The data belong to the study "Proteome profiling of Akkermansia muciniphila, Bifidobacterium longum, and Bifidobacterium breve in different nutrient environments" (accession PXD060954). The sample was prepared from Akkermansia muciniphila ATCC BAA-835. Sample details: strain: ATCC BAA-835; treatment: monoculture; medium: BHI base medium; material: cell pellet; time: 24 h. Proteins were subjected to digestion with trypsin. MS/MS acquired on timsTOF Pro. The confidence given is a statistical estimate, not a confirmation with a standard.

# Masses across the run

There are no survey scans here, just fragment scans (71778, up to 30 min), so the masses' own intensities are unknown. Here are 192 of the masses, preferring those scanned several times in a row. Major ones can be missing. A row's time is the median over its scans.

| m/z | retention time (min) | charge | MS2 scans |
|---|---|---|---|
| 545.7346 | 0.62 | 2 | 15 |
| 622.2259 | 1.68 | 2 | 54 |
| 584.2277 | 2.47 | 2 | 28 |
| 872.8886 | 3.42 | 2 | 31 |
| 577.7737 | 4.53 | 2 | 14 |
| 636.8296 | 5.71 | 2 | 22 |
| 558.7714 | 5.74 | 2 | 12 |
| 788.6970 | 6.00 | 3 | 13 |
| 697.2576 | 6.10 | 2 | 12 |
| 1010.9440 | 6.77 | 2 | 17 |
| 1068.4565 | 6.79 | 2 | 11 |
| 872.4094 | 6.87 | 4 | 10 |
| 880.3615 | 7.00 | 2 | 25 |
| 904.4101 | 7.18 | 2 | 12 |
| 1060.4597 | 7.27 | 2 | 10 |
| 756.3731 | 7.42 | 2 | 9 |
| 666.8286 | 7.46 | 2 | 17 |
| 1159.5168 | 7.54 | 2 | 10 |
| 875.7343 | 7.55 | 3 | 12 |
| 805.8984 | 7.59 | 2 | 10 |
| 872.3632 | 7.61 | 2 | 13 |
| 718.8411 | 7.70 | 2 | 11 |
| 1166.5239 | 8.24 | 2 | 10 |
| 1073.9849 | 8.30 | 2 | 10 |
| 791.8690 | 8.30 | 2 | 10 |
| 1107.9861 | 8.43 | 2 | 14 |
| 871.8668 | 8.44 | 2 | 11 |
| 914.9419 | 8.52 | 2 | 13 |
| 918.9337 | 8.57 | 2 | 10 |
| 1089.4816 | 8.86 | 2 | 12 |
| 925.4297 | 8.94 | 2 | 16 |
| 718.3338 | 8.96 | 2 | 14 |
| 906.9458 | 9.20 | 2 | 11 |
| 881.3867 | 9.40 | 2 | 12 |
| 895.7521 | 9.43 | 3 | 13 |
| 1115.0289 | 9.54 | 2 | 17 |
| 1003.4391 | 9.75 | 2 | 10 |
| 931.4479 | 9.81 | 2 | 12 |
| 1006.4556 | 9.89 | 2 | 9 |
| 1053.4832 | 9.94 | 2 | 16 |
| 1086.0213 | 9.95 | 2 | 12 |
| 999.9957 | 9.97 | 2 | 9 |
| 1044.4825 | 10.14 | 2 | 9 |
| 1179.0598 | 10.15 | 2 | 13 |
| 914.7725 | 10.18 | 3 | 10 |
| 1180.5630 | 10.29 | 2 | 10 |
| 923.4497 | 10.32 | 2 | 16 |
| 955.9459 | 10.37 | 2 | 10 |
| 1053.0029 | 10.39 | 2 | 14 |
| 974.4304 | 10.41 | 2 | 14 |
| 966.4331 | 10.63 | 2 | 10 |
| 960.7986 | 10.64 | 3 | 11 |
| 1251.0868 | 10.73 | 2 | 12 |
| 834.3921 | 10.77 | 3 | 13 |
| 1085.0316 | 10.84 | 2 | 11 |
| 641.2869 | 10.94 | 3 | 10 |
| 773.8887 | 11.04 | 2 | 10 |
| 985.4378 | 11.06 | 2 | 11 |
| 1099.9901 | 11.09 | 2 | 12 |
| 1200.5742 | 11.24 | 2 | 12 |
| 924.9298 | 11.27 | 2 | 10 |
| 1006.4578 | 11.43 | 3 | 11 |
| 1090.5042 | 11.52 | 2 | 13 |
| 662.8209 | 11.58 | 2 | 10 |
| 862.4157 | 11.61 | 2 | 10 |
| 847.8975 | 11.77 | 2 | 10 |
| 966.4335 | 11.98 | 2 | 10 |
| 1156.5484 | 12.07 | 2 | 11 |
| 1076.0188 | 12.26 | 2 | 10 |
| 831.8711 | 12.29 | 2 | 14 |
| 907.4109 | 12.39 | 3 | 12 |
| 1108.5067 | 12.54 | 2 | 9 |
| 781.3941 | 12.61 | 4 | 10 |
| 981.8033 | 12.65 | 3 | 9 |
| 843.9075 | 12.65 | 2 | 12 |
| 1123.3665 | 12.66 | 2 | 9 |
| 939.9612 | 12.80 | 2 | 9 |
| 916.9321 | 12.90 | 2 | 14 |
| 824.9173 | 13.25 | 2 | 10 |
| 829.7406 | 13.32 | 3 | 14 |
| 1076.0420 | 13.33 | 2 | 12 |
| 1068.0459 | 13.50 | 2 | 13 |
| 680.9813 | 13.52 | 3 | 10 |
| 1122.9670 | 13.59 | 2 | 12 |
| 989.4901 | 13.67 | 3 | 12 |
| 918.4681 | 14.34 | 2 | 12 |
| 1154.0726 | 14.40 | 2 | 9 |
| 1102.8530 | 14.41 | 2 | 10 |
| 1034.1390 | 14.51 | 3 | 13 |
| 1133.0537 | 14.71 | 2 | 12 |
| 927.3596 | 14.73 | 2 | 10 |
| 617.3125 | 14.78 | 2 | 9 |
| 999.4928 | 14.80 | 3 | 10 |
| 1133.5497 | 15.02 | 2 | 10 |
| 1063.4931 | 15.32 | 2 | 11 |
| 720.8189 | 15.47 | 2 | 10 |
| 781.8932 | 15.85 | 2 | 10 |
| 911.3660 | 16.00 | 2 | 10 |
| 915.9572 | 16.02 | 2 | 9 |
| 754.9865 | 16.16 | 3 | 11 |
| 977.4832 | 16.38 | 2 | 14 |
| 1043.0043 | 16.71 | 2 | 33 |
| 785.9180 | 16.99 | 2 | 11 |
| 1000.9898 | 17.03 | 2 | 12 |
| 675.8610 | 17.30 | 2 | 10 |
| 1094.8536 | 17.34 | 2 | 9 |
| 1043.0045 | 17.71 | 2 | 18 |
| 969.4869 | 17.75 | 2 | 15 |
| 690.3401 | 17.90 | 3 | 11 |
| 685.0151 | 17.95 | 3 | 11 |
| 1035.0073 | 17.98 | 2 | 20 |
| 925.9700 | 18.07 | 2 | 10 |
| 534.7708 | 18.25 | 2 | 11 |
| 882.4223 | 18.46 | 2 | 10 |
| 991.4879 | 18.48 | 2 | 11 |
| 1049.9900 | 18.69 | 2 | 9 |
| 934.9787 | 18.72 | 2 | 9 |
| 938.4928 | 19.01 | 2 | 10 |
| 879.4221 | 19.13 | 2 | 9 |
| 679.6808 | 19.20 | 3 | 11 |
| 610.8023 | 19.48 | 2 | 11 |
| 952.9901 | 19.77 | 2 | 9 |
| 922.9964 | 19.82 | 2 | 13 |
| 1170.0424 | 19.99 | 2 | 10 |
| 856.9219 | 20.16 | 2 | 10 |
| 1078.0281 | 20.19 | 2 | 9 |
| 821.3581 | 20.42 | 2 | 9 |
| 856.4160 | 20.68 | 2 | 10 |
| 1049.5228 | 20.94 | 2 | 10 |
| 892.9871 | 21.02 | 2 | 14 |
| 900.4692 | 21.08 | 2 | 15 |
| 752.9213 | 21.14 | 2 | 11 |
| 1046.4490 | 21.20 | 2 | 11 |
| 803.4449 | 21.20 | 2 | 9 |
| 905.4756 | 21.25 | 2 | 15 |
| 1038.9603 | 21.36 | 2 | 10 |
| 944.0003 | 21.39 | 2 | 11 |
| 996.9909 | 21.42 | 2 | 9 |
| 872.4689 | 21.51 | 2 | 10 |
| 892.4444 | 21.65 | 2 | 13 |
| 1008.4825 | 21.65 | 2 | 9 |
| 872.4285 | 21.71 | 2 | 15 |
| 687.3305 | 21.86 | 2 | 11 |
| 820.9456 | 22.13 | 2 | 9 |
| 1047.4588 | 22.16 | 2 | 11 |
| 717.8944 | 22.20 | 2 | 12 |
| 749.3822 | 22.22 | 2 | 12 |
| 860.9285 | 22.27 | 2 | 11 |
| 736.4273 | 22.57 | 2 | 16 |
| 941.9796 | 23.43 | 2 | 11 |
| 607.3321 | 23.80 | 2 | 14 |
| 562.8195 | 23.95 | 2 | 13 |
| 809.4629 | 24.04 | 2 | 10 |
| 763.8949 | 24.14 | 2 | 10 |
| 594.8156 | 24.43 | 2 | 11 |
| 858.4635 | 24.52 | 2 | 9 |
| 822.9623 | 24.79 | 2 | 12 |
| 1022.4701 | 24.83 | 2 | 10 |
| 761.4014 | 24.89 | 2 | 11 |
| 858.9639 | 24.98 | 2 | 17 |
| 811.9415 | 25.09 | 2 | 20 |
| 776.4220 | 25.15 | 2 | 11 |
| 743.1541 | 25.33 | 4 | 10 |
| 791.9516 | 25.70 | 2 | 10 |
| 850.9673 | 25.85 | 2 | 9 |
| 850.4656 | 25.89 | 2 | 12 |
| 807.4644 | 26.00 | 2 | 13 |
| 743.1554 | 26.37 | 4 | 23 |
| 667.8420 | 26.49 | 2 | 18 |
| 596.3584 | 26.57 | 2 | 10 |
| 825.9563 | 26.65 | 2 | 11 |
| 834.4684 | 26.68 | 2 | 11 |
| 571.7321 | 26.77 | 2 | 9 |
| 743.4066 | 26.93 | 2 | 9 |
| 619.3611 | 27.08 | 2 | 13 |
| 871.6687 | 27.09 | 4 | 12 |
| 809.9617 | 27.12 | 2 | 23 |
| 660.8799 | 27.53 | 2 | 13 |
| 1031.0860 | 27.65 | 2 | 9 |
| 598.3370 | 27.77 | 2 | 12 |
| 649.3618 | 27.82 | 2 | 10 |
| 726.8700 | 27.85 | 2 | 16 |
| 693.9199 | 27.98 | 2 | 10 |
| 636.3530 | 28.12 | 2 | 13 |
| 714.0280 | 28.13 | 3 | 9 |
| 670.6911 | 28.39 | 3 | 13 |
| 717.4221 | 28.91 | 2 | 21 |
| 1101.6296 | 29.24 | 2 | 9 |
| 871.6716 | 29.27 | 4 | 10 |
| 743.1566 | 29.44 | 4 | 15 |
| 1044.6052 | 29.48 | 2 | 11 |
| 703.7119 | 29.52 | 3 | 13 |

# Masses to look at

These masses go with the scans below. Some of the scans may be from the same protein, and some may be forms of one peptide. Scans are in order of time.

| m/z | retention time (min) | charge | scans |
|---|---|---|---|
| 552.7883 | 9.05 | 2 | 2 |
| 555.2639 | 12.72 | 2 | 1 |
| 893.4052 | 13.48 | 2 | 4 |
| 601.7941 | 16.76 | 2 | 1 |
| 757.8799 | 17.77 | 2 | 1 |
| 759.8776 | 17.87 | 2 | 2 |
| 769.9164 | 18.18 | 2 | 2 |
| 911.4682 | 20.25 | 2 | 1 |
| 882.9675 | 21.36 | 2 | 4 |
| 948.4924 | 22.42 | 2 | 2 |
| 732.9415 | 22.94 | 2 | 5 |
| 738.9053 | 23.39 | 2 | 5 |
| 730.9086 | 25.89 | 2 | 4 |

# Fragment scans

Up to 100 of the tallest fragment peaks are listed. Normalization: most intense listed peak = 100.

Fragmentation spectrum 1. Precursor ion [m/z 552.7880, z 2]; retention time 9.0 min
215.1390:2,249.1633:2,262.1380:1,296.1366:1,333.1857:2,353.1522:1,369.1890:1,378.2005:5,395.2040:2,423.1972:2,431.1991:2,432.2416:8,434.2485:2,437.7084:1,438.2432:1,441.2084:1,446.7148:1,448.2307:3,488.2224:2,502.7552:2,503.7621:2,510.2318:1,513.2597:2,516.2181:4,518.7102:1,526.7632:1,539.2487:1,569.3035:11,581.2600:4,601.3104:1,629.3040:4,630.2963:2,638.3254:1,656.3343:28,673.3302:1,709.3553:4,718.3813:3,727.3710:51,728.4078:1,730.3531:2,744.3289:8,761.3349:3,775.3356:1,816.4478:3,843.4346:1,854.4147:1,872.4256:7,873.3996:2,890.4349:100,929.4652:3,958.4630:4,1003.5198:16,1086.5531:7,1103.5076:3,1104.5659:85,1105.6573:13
Annotation:
  262.14 y2 +DK
  432.24 y4 +GI
  569.30 y5 +H
  656.33 y6 +S
  727.37 y7 +A
  890.43 y8 +Y
  1003.52 y9 +L
  215.14 b2 +TL
  378.20 b3 +Y
  673.33 b6 +ASH
  730.35 b7 +G
  843.43 b8 +I
  958.46 b9 +D
  638.33 y6-H2O
  709.36 y7-H2O
  872.43 y8-H2O
  1104.57 prec
  296.14 ASH internal
  395.20 SHGI internal
  423.20 HGID internal
Suggested sequence: TLYASHGIDK - confident
Protein: ROK family protein (Amuc_0097, B2ULP8)

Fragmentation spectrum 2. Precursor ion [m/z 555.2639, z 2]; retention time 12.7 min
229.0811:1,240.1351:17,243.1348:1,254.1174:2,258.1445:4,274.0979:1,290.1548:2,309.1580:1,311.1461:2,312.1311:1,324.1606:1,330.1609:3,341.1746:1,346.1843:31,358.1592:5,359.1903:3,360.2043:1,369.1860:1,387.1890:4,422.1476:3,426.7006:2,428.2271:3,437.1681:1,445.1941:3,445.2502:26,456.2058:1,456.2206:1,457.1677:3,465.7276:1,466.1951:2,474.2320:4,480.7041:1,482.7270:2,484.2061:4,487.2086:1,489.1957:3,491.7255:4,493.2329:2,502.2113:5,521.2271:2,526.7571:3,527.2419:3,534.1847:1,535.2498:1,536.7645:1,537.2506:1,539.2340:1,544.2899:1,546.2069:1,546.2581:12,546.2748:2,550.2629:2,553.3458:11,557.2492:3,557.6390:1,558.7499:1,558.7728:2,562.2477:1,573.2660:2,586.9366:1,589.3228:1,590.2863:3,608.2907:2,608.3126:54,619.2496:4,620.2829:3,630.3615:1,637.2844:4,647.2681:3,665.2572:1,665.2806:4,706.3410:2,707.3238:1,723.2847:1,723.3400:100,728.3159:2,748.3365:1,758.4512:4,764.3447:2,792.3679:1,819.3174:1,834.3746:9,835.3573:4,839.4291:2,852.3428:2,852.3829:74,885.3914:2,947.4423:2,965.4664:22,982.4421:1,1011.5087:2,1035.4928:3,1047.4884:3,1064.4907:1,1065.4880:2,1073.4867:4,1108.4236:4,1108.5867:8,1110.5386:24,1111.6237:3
Annotation:
  346.18 y3 +GNR
  445.25 y4 +V
  608.31 y5 +Y
  723.34 y6 +D
  852.38 y7 +E
  426.70 y7++
  965.47 y8 +L
  526.76 y9++ +S
  258.14 b3 +GSL
  387.19 b4 +E
  502.21 b5 +D
  665.28 b6 +Y
  764.34 b7 +V
  428.23 y4-NH3
  834.37 y7-H2O
  835.36 y7-NH3
  947.44 y8-H2O
  474.23 y8-H2O++
  240.14 b3-H2O
  484.21 b5-H2O
  647.27 b6-H2O
  359.19 a4
  637.28 a6
  546.26 prec-H2O++
  243.13 LE internal
  358.16 LED internal
  445.19 SLED internal
  521.23 LEDY internal
Suggested sequence: GSLEDYVGNR - confident
Protein: ROK family protein (Amuc_0097, B2ULP8)

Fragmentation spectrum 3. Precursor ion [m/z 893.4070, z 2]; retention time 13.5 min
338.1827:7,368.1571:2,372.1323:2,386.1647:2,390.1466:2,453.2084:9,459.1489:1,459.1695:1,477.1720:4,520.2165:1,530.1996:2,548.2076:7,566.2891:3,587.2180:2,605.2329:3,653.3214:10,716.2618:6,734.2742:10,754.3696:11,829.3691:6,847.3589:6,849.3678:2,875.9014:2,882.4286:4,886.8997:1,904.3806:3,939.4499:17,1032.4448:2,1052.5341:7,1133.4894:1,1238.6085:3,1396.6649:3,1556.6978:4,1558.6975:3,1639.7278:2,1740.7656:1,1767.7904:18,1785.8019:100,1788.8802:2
Annotation:
  338.18 y2 +YR
  453.21 y3 +D
  566.29 y4 +I
  653.32 y5 +S
  754.37 y6 +T
  882.43 y7 +Q
  939.45 y8 +G
  1052.53 y9 +L
  1238.61 y11 +GE
  1396.66 y13 +SA
  1556.70 y14 +C(cam)
  829.37 y15++ +T
  390.15 b4
  477.17 b5 +S
  548.21 b6 +A
  605.23 b7 +G
  734.27 b8 +E
  847.36 b9 +L
  904.38 b10 +G
  1032.44 b11 +Q
  1133.49 b12 +T
  1639.73 y15-H2O
  372.13 b4-H2O
  459.17 b5-H2O
  530.20 b6-H2O
  587.22 b7-H2O
  716.26 b8-H2O
  520.22 a6
  1785.80 prec
Suggested sequence: GATC(cam)SAGELGQTSIDYR - confident
Protein: ROK family protein (Amuc_0097, B2ULP8)

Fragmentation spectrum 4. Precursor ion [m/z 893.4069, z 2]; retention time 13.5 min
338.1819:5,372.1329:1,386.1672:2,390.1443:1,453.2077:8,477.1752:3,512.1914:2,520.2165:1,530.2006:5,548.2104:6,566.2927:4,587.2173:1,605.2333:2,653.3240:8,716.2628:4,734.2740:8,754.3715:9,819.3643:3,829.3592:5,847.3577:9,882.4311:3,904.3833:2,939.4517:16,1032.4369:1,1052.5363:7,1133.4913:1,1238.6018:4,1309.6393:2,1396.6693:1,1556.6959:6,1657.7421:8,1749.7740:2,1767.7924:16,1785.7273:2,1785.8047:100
Same precursor as scan 3 and at about the same time. The peaks in common include scan 3's y5, y6, y7, y8, y9, y11, y13 and y14.
Annotation:
  338.18 y2 +YR
  453.21 y3 +D
  566.29 y4 +I
  653.32 y5 +S
  754.37 y6 +T
  882.43 y7 +Q
  939.45 y8 +G
  1052.54 y9 +L
  1238.60 y11 +GE
  1309.64 y12 +A
  1396.67 y13 +S
  1556.70 y14 +C(cam)
  1657.74 y15 +T
  390.14 b4
  477.18 b5 +S
  548.21 b6 +A
  605.23 b7 +G
  734.27 b8 +E
  847.36 b9 +L
  904.38 b10 +G
  1032.44 b11 +Q
  1133.49 b12 +T
  372.13 b4-H2O
  530.20 b6-H2O
  587.22 b7-H2O
  716.26 b8-H2O
  829.36 b9-H2O
  520.22 a6
  819.36 a9
  1785.80 prec
Suggested sequence: GATC(cam)SAGELGQTSIDYR - confident
Protein: ROK family protein (Amuc_0097, B2ULP8)

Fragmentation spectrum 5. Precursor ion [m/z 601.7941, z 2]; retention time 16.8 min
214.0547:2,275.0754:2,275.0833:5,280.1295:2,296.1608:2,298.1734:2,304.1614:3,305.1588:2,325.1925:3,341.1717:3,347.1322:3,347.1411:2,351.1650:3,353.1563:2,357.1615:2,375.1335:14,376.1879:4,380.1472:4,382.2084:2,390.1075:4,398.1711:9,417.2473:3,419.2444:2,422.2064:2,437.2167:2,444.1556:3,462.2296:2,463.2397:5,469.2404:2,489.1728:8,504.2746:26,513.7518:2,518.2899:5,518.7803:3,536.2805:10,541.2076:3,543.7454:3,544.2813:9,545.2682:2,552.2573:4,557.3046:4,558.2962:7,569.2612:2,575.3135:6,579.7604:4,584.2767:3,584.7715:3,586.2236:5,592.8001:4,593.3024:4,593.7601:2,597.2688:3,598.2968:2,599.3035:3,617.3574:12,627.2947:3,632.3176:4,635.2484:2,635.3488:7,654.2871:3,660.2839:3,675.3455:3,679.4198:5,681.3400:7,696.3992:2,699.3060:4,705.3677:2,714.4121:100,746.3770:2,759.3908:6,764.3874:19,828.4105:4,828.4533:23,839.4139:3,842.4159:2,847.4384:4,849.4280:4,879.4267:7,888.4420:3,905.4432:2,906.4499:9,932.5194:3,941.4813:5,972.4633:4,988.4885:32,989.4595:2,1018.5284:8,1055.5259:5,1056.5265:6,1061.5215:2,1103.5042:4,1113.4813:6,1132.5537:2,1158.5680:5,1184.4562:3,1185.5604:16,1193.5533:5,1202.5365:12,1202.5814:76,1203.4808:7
Annotation:
  304.16 y2 +ER
  417.25 y3 +L
  504.27 y4 +S
  617.36 y5 +I
  714.41 y6 +P
  828.45 y7 +N
  988.49 y8 +C(cam)
  1103.50 y9 +D
  552.26 y9++
  375.13 b3 +VDC(cam)
  489.17 b4 +N
  586.22 b5 +P
  699.31 b6 +I
  696.40 y6-H2O
  543.75 y9-NH3++
  347.14 a3
  1202.58 prec
  298.17 PIS internal
  390.11 DC(cam)N internal
Suggested sequence: VDC(cam)NPISLER - confident
Protein: ROK family protein (Amuc_0097, B2ULP8)

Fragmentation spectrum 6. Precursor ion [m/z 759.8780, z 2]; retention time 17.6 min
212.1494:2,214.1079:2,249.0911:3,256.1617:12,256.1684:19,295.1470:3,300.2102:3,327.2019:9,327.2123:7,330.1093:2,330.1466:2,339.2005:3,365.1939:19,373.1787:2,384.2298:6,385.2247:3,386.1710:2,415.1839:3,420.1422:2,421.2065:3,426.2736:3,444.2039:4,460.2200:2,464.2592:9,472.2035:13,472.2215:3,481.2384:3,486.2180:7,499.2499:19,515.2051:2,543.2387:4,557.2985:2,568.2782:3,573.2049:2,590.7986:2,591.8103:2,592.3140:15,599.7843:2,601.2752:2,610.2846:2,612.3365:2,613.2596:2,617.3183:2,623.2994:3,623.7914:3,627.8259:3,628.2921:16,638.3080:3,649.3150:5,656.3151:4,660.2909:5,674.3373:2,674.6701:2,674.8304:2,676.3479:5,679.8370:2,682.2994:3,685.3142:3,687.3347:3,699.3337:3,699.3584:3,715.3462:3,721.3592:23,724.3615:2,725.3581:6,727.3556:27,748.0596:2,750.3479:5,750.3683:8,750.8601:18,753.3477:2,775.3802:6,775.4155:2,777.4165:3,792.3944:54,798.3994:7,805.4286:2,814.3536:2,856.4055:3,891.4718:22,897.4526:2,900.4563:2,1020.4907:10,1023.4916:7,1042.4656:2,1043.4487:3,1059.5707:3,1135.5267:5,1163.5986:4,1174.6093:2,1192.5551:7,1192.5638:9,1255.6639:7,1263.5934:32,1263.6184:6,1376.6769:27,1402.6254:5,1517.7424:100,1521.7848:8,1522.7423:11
Annotation:
  365.19 y2 +W(kyn)R
  464.26 y3 +V
  592.31 y4 +Q
  721.36 y5 +E
  792.39 y6 +A
  891.47 y7 +V
  1020.49 y8 +E
  1135.53 y9 +D
  568.28 y9++
  1192.56 y10 +G
  1263.59 y11 +A
  1376.68 y12 +L
  724.36 y13++ +A
  256.17 b3 +AAL
  327.20 b4 +A
  384.23 b5 +G
  499.25 b6 +D
  628.29 b7 +E
  727.36 b8 +V
  798.40 b9 +A
  775.38 y6-NH3
  623.30 y11-H2O++
  623.79 y11-NH3++
  679.84 y12-H2O++
  715.35 y13-H2O++
  481.24 b6-H2O
  610.28 b7-H2O
  415.18 DEVA internal
Suggested sequence: AALAGDEVAEQVW(kyn)R - probable
Protein: ROK family protein (Amuc_0097, B2ULP8)

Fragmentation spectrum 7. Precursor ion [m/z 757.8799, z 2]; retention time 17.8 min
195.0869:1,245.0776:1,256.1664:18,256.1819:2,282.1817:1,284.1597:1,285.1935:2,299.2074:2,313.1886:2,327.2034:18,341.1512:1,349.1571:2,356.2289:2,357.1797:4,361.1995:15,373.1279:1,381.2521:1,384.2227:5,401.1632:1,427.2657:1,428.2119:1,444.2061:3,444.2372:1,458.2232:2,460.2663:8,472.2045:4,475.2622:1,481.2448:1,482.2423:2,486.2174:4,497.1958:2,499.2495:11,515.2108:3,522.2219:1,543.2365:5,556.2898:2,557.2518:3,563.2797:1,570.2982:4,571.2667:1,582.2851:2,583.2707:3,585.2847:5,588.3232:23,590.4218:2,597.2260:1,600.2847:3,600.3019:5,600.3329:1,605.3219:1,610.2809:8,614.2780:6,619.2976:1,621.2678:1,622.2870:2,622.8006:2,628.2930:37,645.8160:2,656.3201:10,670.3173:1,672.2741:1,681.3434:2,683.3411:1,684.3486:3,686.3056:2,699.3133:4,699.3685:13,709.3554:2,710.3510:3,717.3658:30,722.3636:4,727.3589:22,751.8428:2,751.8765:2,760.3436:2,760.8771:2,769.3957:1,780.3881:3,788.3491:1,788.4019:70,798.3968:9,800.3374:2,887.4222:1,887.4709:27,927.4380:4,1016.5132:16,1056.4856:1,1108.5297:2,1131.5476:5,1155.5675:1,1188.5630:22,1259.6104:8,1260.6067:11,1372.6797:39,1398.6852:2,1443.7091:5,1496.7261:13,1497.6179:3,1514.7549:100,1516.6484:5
Relative to scan 6, the neutral mass is about 4.00 Da lighter. Recurring here: that scan's b3, b4, b5, b6, b7, b8 and b9. Shifted by that mass: that scan's y2 to 361.20, y3 to 460.27, y4 to 588.32, y5 to 717.37, y6 to 788.40.
Annotation:
  361.20 y2 +WR
  460.27 y3 +V
  588.32 y4 +Q
  717.37 y5 +E
  788.40 y6 +A
  887.47 y7 +V
  444.24 y7++
  1016.51 y8 +E
  1131.55 y9 +D
  1188.56 y10 +G
  1259.61 y11 +A
  1372.68 y12 +L
  1443.71 y13 +A
  722.36 y13++
  256.17 b3 +AAL
  327.20 b4 +A
  384.22 b5 +G
  499.25 b6 +D
  628.29 b7 +E
  727.36 b8 +V
  798.40 b9 +A
  927.44 b10 +E
  481.24 b6-H2O
  610.28 b7-H2O
  709.36 b8-H2O
  780.39 b9-H2O
  299.21 a4
  356.23 a5
  699.37 a8
  1514.75 prec
  245.08 DE internal
  313.19 ALAG internal
  401.16 GDEV internal
  428.21 VAEQ internal
  1260.61 y11 isotope
Suggested sequence: AALAGDEVAEQVWR - confident
Protein: ROK family protein (Amuc_0097, B2ULP8)

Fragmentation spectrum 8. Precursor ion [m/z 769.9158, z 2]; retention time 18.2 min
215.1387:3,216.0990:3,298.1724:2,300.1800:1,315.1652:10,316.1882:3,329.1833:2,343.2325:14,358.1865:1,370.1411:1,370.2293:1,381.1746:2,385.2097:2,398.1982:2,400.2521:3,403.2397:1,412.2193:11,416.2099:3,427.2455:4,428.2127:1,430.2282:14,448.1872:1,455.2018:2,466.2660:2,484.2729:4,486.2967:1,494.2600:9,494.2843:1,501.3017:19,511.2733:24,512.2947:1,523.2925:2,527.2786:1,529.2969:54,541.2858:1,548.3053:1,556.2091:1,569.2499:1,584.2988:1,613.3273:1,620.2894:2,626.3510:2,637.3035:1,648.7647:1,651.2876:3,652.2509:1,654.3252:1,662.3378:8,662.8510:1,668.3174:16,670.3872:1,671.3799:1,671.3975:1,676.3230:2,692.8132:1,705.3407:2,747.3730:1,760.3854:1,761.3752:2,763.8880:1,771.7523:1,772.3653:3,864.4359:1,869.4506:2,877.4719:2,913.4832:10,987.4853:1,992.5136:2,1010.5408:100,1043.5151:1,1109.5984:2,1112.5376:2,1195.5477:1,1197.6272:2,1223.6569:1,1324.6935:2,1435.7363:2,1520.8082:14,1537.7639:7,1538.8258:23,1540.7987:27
Annotation:
  343.23 y3 +PVK
  670.39 y6 +NNV
  913.48 y8 +GW
  1010.54 y9 +P
  1109.60 y10 +V
  1223.66 y11 +N
  1324.69 y12 +T
  662.85 y12++
  215.14 b2 +TL
  316.19 b3 +T
  430.23 b4 +N
  529.30 b5 +V
  626.35 b6 +P
  869.45 b8 +GW
  298.17 b3-H2O
  412.22 b4-H2O
  501.30 a5
  1538.83 prec
  216.10 TN internal
  315.17 TNV internal
  329.18 LTN internal
  455.20 PGWN internal
  569.25 PGWNN internal
  668.32 PGWNNV internal
Suggested sequence: TLTNVPGWNNVPVK - confident
Protein: ROK family protein (Amuc_0097, B2ULP8)

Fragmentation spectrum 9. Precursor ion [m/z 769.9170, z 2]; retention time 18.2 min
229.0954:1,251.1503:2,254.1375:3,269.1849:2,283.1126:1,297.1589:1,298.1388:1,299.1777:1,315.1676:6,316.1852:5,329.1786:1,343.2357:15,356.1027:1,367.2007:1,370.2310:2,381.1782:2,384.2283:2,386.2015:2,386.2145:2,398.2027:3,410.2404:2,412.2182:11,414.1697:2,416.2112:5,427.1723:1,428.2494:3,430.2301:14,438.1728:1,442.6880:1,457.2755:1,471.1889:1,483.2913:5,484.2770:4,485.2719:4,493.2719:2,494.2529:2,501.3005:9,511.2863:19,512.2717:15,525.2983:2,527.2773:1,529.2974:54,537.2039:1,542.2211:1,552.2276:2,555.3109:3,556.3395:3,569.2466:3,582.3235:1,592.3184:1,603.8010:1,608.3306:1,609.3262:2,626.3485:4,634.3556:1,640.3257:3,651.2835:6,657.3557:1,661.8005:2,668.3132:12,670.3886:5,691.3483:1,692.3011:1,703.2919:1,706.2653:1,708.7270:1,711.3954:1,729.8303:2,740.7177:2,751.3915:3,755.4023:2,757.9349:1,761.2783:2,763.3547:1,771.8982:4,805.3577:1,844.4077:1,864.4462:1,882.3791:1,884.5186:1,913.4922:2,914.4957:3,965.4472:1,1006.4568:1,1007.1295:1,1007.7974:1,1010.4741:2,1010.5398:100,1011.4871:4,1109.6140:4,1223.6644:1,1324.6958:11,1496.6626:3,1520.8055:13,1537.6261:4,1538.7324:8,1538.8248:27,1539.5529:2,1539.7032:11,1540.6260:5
The same precursor as scan 8 and at about the same time. Recurring here: that scan's b6, y3, y6, y8, y9, y10, y11 and y12.
Annotation:
  343.24 y3 +PVK
  556.34 y5 +NV
  670.39 y6 +N
  913.49 y8 +GW
  1010.54 y9 +P
  1109.61 y10 +V
  555.31 y10++
  1223.66 y11 +N
  1324.70 y12 +T
  316.19 b3 +TLT
  430.23 b4 +N
  529.30 b5 +V
  626.35 b6 +P
  412.22 b4-H2O
  511.29 b5-H2O
  512.27 b5-NH3
  608.33 b6-H2O
  609.33 b6-NH3
  501.30 a5
  1538.82 prec
  229.10 NN internal
  315.17 TNV internal
  410.24 NVPV internal
  428.25 LTNV internal
  569.25 PGWNN internal
  668.31 PGWNNV internal
Suggested sequence: TLTNVPGWNNVPVK - confident
Protein: ROK family protein (Amuc_0097, B2ULP8)

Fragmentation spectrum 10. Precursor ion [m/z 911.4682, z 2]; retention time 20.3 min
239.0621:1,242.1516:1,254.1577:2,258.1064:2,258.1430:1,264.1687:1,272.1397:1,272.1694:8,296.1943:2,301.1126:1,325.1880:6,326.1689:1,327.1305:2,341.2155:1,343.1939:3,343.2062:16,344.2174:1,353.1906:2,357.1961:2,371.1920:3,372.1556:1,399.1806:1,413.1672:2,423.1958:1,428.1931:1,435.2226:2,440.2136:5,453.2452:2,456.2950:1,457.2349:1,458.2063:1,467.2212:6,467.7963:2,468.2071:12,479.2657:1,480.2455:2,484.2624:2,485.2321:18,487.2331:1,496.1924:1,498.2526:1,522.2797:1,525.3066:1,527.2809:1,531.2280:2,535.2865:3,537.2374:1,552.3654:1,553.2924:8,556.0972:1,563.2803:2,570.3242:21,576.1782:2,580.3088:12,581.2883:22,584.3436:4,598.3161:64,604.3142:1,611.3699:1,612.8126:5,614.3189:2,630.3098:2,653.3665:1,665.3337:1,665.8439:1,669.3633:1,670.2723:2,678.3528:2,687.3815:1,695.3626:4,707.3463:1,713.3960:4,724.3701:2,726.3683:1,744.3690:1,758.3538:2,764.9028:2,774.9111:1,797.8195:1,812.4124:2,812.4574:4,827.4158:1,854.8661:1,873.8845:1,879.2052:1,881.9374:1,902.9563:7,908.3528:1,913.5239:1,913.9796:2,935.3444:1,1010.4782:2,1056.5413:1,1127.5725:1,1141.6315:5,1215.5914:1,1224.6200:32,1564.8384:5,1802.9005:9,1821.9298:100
Annotation:
  272.17 y2 +PR
  343.21 y3 +A
  456.30 y4 +L
  584.34 y5 +Q
  713.40 y6 +E
  812.46 y7 +V
  1056.54 y9 +DE
  1127.57 y10 +A
  1224.62 y11 +P
  612.81 y11++
  669.36 y12++ +I
  726.37 y13++ +N
  1564.84 y14 +L
  258.11 b3 +EGA
  371.19 b4 +L
  485.23 b5 +N
  598.32 b6 +I
  695.36 b7 +P
  1010.48 b10 +ADE
  467.22 b5-H2O
  468.21 b5-NH3
  580.31 b6-H2O
  581.29 b6-NH3
  678.35 b7-NH3
  343.19 a4
  570.32 a6
  902.96 prec-NH3++
  1821.93 prec
  242.15 QL internal
  325.19 NIP internal
  341.22 LNI internal
  413.17 PADE internal
Suggested sequence: EGALNIPADEVEQLAPR - confident
Protein: Rhodanese domain protein (Amuc_0063, B2ULB9)

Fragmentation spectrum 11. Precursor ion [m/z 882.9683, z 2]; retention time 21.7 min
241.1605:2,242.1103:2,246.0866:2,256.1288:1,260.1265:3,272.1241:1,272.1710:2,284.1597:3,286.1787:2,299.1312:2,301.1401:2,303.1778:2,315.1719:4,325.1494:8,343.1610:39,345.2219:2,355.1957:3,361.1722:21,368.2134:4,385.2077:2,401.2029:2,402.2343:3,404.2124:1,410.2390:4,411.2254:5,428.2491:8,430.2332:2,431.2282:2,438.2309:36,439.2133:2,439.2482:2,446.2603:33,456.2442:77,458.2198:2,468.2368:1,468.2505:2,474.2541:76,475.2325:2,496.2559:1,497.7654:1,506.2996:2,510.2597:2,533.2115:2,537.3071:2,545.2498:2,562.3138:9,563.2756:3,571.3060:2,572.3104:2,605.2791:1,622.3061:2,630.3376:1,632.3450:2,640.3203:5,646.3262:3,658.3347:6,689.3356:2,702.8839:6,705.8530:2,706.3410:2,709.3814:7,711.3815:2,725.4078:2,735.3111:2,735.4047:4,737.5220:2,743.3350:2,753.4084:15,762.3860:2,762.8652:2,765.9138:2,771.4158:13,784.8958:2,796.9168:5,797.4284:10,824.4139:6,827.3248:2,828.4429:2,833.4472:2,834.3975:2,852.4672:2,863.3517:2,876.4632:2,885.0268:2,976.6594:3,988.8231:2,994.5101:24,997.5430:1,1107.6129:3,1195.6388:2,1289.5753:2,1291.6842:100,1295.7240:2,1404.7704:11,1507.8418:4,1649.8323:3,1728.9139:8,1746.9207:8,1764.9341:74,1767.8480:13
Annotation:
  562.31 y6
  709.38 y7 +F
  824.41 y8 +D
  994.51 y10 +GI
  497.77 y10++
  1107.61 y11 +I
  1291.68 y13 +PS
  1404.77 y14 +I
  702.88 y14++
  753.41 y15++ +T
  796.92 y16++ +S
  260.13 b3 +TAS
  361.17 b4 +T
  474.25 b5 +I
  571.31 b6 +P
  658.33 b7 +S
  771.42 b8 +I
  828.44 b9 +G
  242.11 b3-H2O
  343.16 b4-H2O
  456.24 b5-H2O
  640.32 b7-H2O
  446.26 a5
  1764.93 prec
  355.20 PSIG internal
Suggested sequence: TASTIPSIGIDFGGTSIK - confident
Protein: ROK family protein (Amuc_0097, B2ULP8)

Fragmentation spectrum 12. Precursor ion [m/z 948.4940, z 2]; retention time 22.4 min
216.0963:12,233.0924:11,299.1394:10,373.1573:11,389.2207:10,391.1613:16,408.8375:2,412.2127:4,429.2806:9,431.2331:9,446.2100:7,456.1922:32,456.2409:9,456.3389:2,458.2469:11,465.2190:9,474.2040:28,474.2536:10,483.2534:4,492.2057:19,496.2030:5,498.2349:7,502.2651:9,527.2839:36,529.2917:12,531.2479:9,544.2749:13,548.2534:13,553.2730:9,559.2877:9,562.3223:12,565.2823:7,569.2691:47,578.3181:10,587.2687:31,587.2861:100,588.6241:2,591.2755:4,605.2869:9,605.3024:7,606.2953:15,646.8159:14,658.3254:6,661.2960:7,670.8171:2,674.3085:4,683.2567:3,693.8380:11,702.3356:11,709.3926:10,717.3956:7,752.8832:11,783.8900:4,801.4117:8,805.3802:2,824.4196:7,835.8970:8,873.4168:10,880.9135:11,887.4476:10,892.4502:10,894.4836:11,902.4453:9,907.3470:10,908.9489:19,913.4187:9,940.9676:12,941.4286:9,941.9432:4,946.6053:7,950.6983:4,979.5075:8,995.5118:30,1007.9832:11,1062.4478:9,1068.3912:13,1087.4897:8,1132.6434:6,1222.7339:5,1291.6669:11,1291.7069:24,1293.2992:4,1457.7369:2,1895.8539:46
Annotation:
  562.32 y6
  709.39 y7 +F
  824.42 y8 +D
  1291.71 y13
  233.09 b2 +MT
  391.16 b4 +AS
  492.21 b5 +T
  605.30 b6 +I
  702.34 b7 +P
  373.16 b4-H2O
  474.20 b5-H2O
  587.29 b6-H2O
Suggested sequence: MTASTIPTIGVDFGGTSIK - likely; MTASTIPSIGIDFGGTSIK - unlikely
More than one peptide fits the precursor and some of the fragments.

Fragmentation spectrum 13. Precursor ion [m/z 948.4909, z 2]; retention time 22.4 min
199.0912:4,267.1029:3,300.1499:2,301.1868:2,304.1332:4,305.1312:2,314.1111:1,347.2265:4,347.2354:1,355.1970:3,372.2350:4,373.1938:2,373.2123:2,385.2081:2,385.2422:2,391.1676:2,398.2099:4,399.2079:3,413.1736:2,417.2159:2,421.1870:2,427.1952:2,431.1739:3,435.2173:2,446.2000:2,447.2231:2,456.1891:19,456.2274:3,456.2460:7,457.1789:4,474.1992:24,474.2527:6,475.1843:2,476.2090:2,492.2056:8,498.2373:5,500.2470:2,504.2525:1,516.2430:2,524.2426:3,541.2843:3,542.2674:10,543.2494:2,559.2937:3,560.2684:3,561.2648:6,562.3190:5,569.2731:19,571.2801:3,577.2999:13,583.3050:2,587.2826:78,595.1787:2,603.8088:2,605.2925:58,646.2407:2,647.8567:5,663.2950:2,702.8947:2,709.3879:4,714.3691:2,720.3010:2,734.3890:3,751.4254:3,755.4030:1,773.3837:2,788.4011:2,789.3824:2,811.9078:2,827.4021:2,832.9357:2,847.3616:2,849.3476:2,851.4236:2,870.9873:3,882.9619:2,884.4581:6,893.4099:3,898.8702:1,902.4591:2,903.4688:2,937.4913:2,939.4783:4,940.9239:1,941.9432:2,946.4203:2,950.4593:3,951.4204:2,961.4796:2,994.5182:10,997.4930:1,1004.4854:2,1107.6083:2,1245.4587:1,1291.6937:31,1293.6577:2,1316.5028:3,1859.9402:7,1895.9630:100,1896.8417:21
Relative to scan 11, the neutral mass is about 131.05 Da heavier. The peaks in common include scan 11's y6, y7, y10, y11, y13 and y14++. Moved by the same mass: that scan's b3 to 391.17 (b4 here), b4 to 492.21 (b5 here), b5 to 605.29 (b6 here), b7 to 789.38 (b8 here), b8 to 902.46 (b9 here).
Annotation:
  347.23 y3 +SIK
  562.32 y6 +GGT
  709.39 y7 +F
  937.49 y9 +ID
  994.52 y10 +G
  1107.61 y11 +I
  1291.69 y13 +PS
  702.89 y14++ +I
  882.96 y18++
  304.13 b3 +MTA
  391.17 b4 +S
  492.21 b5 +T
  605.29 b6 +I
  789.38 b8 +PS
  902.46 b9 +I
  474.20 b5-H2O
  587.28 b6-H2O
  884.46 b9-H2O
  577.30 a6
  939.48 prec-H2O++
  355.20 PSIG internal
  583.31 PSIGID internal
  903.47 b9 isotope
Suggested sequence: MTASTIPSIGIDFGGTSIK - confident
Protein: ROK family protein (Amuc_0097, B2ULP8)

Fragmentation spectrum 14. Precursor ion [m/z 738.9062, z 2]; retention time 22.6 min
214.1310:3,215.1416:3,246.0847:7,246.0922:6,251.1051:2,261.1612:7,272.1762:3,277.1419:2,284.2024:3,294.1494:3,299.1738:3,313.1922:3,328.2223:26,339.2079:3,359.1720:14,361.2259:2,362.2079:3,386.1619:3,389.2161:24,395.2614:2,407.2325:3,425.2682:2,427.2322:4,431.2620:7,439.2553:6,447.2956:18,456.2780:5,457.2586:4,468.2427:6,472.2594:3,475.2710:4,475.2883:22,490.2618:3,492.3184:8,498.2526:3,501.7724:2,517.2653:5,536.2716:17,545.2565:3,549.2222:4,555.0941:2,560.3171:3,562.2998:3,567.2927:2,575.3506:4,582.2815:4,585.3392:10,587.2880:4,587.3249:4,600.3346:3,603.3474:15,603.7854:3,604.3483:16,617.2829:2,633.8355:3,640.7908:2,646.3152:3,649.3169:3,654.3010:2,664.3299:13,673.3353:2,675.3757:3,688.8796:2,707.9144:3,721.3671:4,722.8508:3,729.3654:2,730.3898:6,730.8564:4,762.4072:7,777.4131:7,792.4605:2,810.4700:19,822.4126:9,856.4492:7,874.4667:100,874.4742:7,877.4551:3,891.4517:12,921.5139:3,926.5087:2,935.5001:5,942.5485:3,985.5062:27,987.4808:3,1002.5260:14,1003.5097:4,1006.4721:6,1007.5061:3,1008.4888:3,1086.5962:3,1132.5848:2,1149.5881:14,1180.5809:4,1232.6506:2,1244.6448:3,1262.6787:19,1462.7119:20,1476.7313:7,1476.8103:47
Annotation:
  294.15 y2 +M(ox)K
  407.23 y3 +I
  536.27 y4 +E
  664.33 y5 +Q
  777.41 y6 +L
  389.22 y6++
  874.47 y7 +P
  1002.53 y8 +Q
  501.77 y8++
  1149.59 y9 +F
  1262.68 y10 +L
  215.14 b2 +TL
  328.22 b3 +L
  475.29 b4 +F
  603.35 b5 +Q
  600.33 y5-CH4SO
  646.32 y5-H2O
  810.47 y7-CH4SO
  856.45 y7-H2O
  985.51 y8-NH3
  1132.58 y9-NH3
  585.34 b5-H2O
  447.30 a4
  575.35 a5
  730.39 prec-NH3++
  1476.81 prec
  261.16 LF internal
  468.24 PLQE internal
Suggested sequence: TLLFQPLQEIM(ox)K - confident
Protein: ROK family protein (Amuc_0097, B2ULP8)

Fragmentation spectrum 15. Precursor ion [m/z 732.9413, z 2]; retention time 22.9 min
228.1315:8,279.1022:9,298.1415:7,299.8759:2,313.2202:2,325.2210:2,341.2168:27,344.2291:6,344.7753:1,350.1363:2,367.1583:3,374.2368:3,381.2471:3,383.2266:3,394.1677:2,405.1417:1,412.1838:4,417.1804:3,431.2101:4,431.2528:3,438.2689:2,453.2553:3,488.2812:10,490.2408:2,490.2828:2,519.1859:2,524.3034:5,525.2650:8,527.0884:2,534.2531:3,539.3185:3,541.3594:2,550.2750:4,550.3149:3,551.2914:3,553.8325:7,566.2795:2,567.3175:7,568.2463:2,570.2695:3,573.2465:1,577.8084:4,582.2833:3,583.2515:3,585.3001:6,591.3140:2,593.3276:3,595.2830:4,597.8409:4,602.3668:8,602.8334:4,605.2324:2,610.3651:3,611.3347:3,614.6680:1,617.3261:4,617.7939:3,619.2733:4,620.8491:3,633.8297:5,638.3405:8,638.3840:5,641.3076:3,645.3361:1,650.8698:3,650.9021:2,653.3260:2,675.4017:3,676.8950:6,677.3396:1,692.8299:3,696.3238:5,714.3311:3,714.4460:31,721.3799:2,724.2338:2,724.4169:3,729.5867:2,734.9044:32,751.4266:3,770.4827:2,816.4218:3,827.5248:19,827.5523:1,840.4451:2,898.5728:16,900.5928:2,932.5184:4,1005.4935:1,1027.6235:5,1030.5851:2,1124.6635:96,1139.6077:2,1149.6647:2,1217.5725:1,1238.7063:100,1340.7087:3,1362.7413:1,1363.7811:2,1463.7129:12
Annotation:
  374.24 y4
  431.25 y5 +G
  488.28 y6 +G
  714.45 y8 +II
  827.52 y9 +I
  898.57 y10 +A
  1027.62 y11 +E
  1124.66 y12 +P
  1238.71 y13 +N
  341.22 b3 +LLN
  438.27 b4 +P
  567.32 b5 +E
  638.34 b6 +A
  751.43 b7 +I
  553.83 y12-H2O++
  611.33 y13-NH3++
  313.22 a3
  539.32 a5
  724.42 prec-NH3++
  228.13 LN internal
  412.18 NPEA internal
  524.30 PEAII internal
Suggested sequence: LLNPEAIIIGGGVAK - confident
Protein: ROK family protein (Amuc_0097, B2ULP8)

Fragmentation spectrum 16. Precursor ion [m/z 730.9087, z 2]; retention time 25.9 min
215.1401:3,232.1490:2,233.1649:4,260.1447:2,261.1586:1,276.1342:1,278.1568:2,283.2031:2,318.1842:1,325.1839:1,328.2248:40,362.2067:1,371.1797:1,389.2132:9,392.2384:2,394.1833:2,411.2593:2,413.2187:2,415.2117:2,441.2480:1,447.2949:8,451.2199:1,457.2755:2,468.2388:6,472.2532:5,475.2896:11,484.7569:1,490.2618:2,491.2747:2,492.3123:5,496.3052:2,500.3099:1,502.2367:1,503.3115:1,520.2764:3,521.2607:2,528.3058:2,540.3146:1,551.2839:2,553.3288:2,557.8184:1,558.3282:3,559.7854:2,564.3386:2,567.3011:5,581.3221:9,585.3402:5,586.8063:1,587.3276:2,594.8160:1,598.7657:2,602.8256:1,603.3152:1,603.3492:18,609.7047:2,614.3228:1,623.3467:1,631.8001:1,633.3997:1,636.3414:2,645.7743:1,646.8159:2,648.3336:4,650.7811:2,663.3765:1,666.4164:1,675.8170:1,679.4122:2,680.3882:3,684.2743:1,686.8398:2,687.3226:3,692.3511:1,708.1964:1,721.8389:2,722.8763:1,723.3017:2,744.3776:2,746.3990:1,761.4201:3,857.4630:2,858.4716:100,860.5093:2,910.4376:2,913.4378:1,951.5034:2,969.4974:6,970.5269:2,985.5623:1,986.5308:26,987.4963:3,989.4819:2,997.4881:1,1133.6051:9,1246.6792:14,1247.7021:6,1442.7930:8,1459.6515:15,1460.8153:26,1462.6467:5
Relative to scan 14, this peptide measures about 16.00 Da lighter. Shared peaks include that scan's b2, b3, b4 and b5. Moved by the same mass: scan 14's y2 to 278.16, y4 to 520.28, y5 to 648.33, y6 to 761.42, y7 to 858.47.
Annotation:
  278.16 y2 +MK
  520.28 y4 +EI
  648.33 y5 +Q
  761.42 y6 +L
  858.47 y7 +P
  986.53 y8 +Q
  1133.61 y9 +F
  567.30 y9++
  1246.68 y10 +L
  680.39 y11++ +L
  215.14 b2 +TL
  328.22 b3 +L
  475.29 b4 +F
  603.35 b5 +Q
  969.50 y8-NH3
  484.76 y8-H2O++
  457.28 b4-H2O
  585.34 b5-H2O
  447.29 a4
  1460.82 prec
  233.16 LF-CO internal
  261.16 LF internal
  276.13 FQ internal
Suggested sequence: TLLFQPLQEIMK - confident
Protein: ROK family protein (Amuc_0097, B2ULP8)

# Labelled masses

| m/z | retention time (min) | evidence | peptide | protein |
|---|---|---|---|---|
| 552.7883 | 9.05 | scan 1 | TLYASHGIDK | ROK family protein (B2ULP8) |
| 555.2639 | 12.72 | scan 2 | GSLEDYVGNR | ROK family protein (B2ULP8) |
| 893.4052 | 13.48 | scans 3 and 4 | GATC(cam)SAGELGQTSIDYR | ROK family protein (B2ULP8) |
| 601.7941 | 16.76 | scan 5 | VDC(cam)NPISLER | ROK family protein (B2ULP8) |
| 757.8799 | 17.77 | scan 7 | AALAGDEVAEQVWR | ROK family protein (B2ULP8) |
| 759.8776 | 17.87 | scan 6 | AALAGDEVAEQVW(kyn)R | ROK family protein (B2ULP8) |
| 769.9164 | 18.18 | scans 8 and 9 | TLTNVPGWNNVPVK | ROK family protein (B2ULP8) |
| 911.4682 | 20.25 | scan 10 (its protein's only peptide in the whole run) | EGALNIPADEVEQLAPR | Rhodanese domain protein (B2ULB9) (rests on one peptide) |
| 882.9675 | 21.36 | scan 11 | TASTIPSIGIDFGGTSIK | ROK family protein (B2ULP8) |
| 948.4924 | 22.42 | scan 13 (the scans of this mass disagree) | MTASTIPSIGIDFGGTSIK | ROK family protein (B2ULP8) |
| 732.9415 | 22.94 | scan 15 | LLNPEAIIIGGGVAK | ROK family protein (B2ULP8) |
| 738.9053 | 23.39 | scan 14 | TLLFQPLQEIM(ox)K | ROK family protein (B2ULP8) |
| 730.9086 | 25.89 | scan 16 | TLLFQPLQEIMK | ROK family protein (B2ULP8) |

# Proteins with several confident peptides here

- Scans 1, 2, 3, 4, 5, 6, 7, 8, 9, 11, 13, 14, 15 and 16: 10 peptides of ROK family protein (Amuc_0097, B2ULP8). These scans cover residues 1-19, 84-97, 155-171, 181-190, 198-207, 210-233, 249-263 and 266-277 of its 319 residues.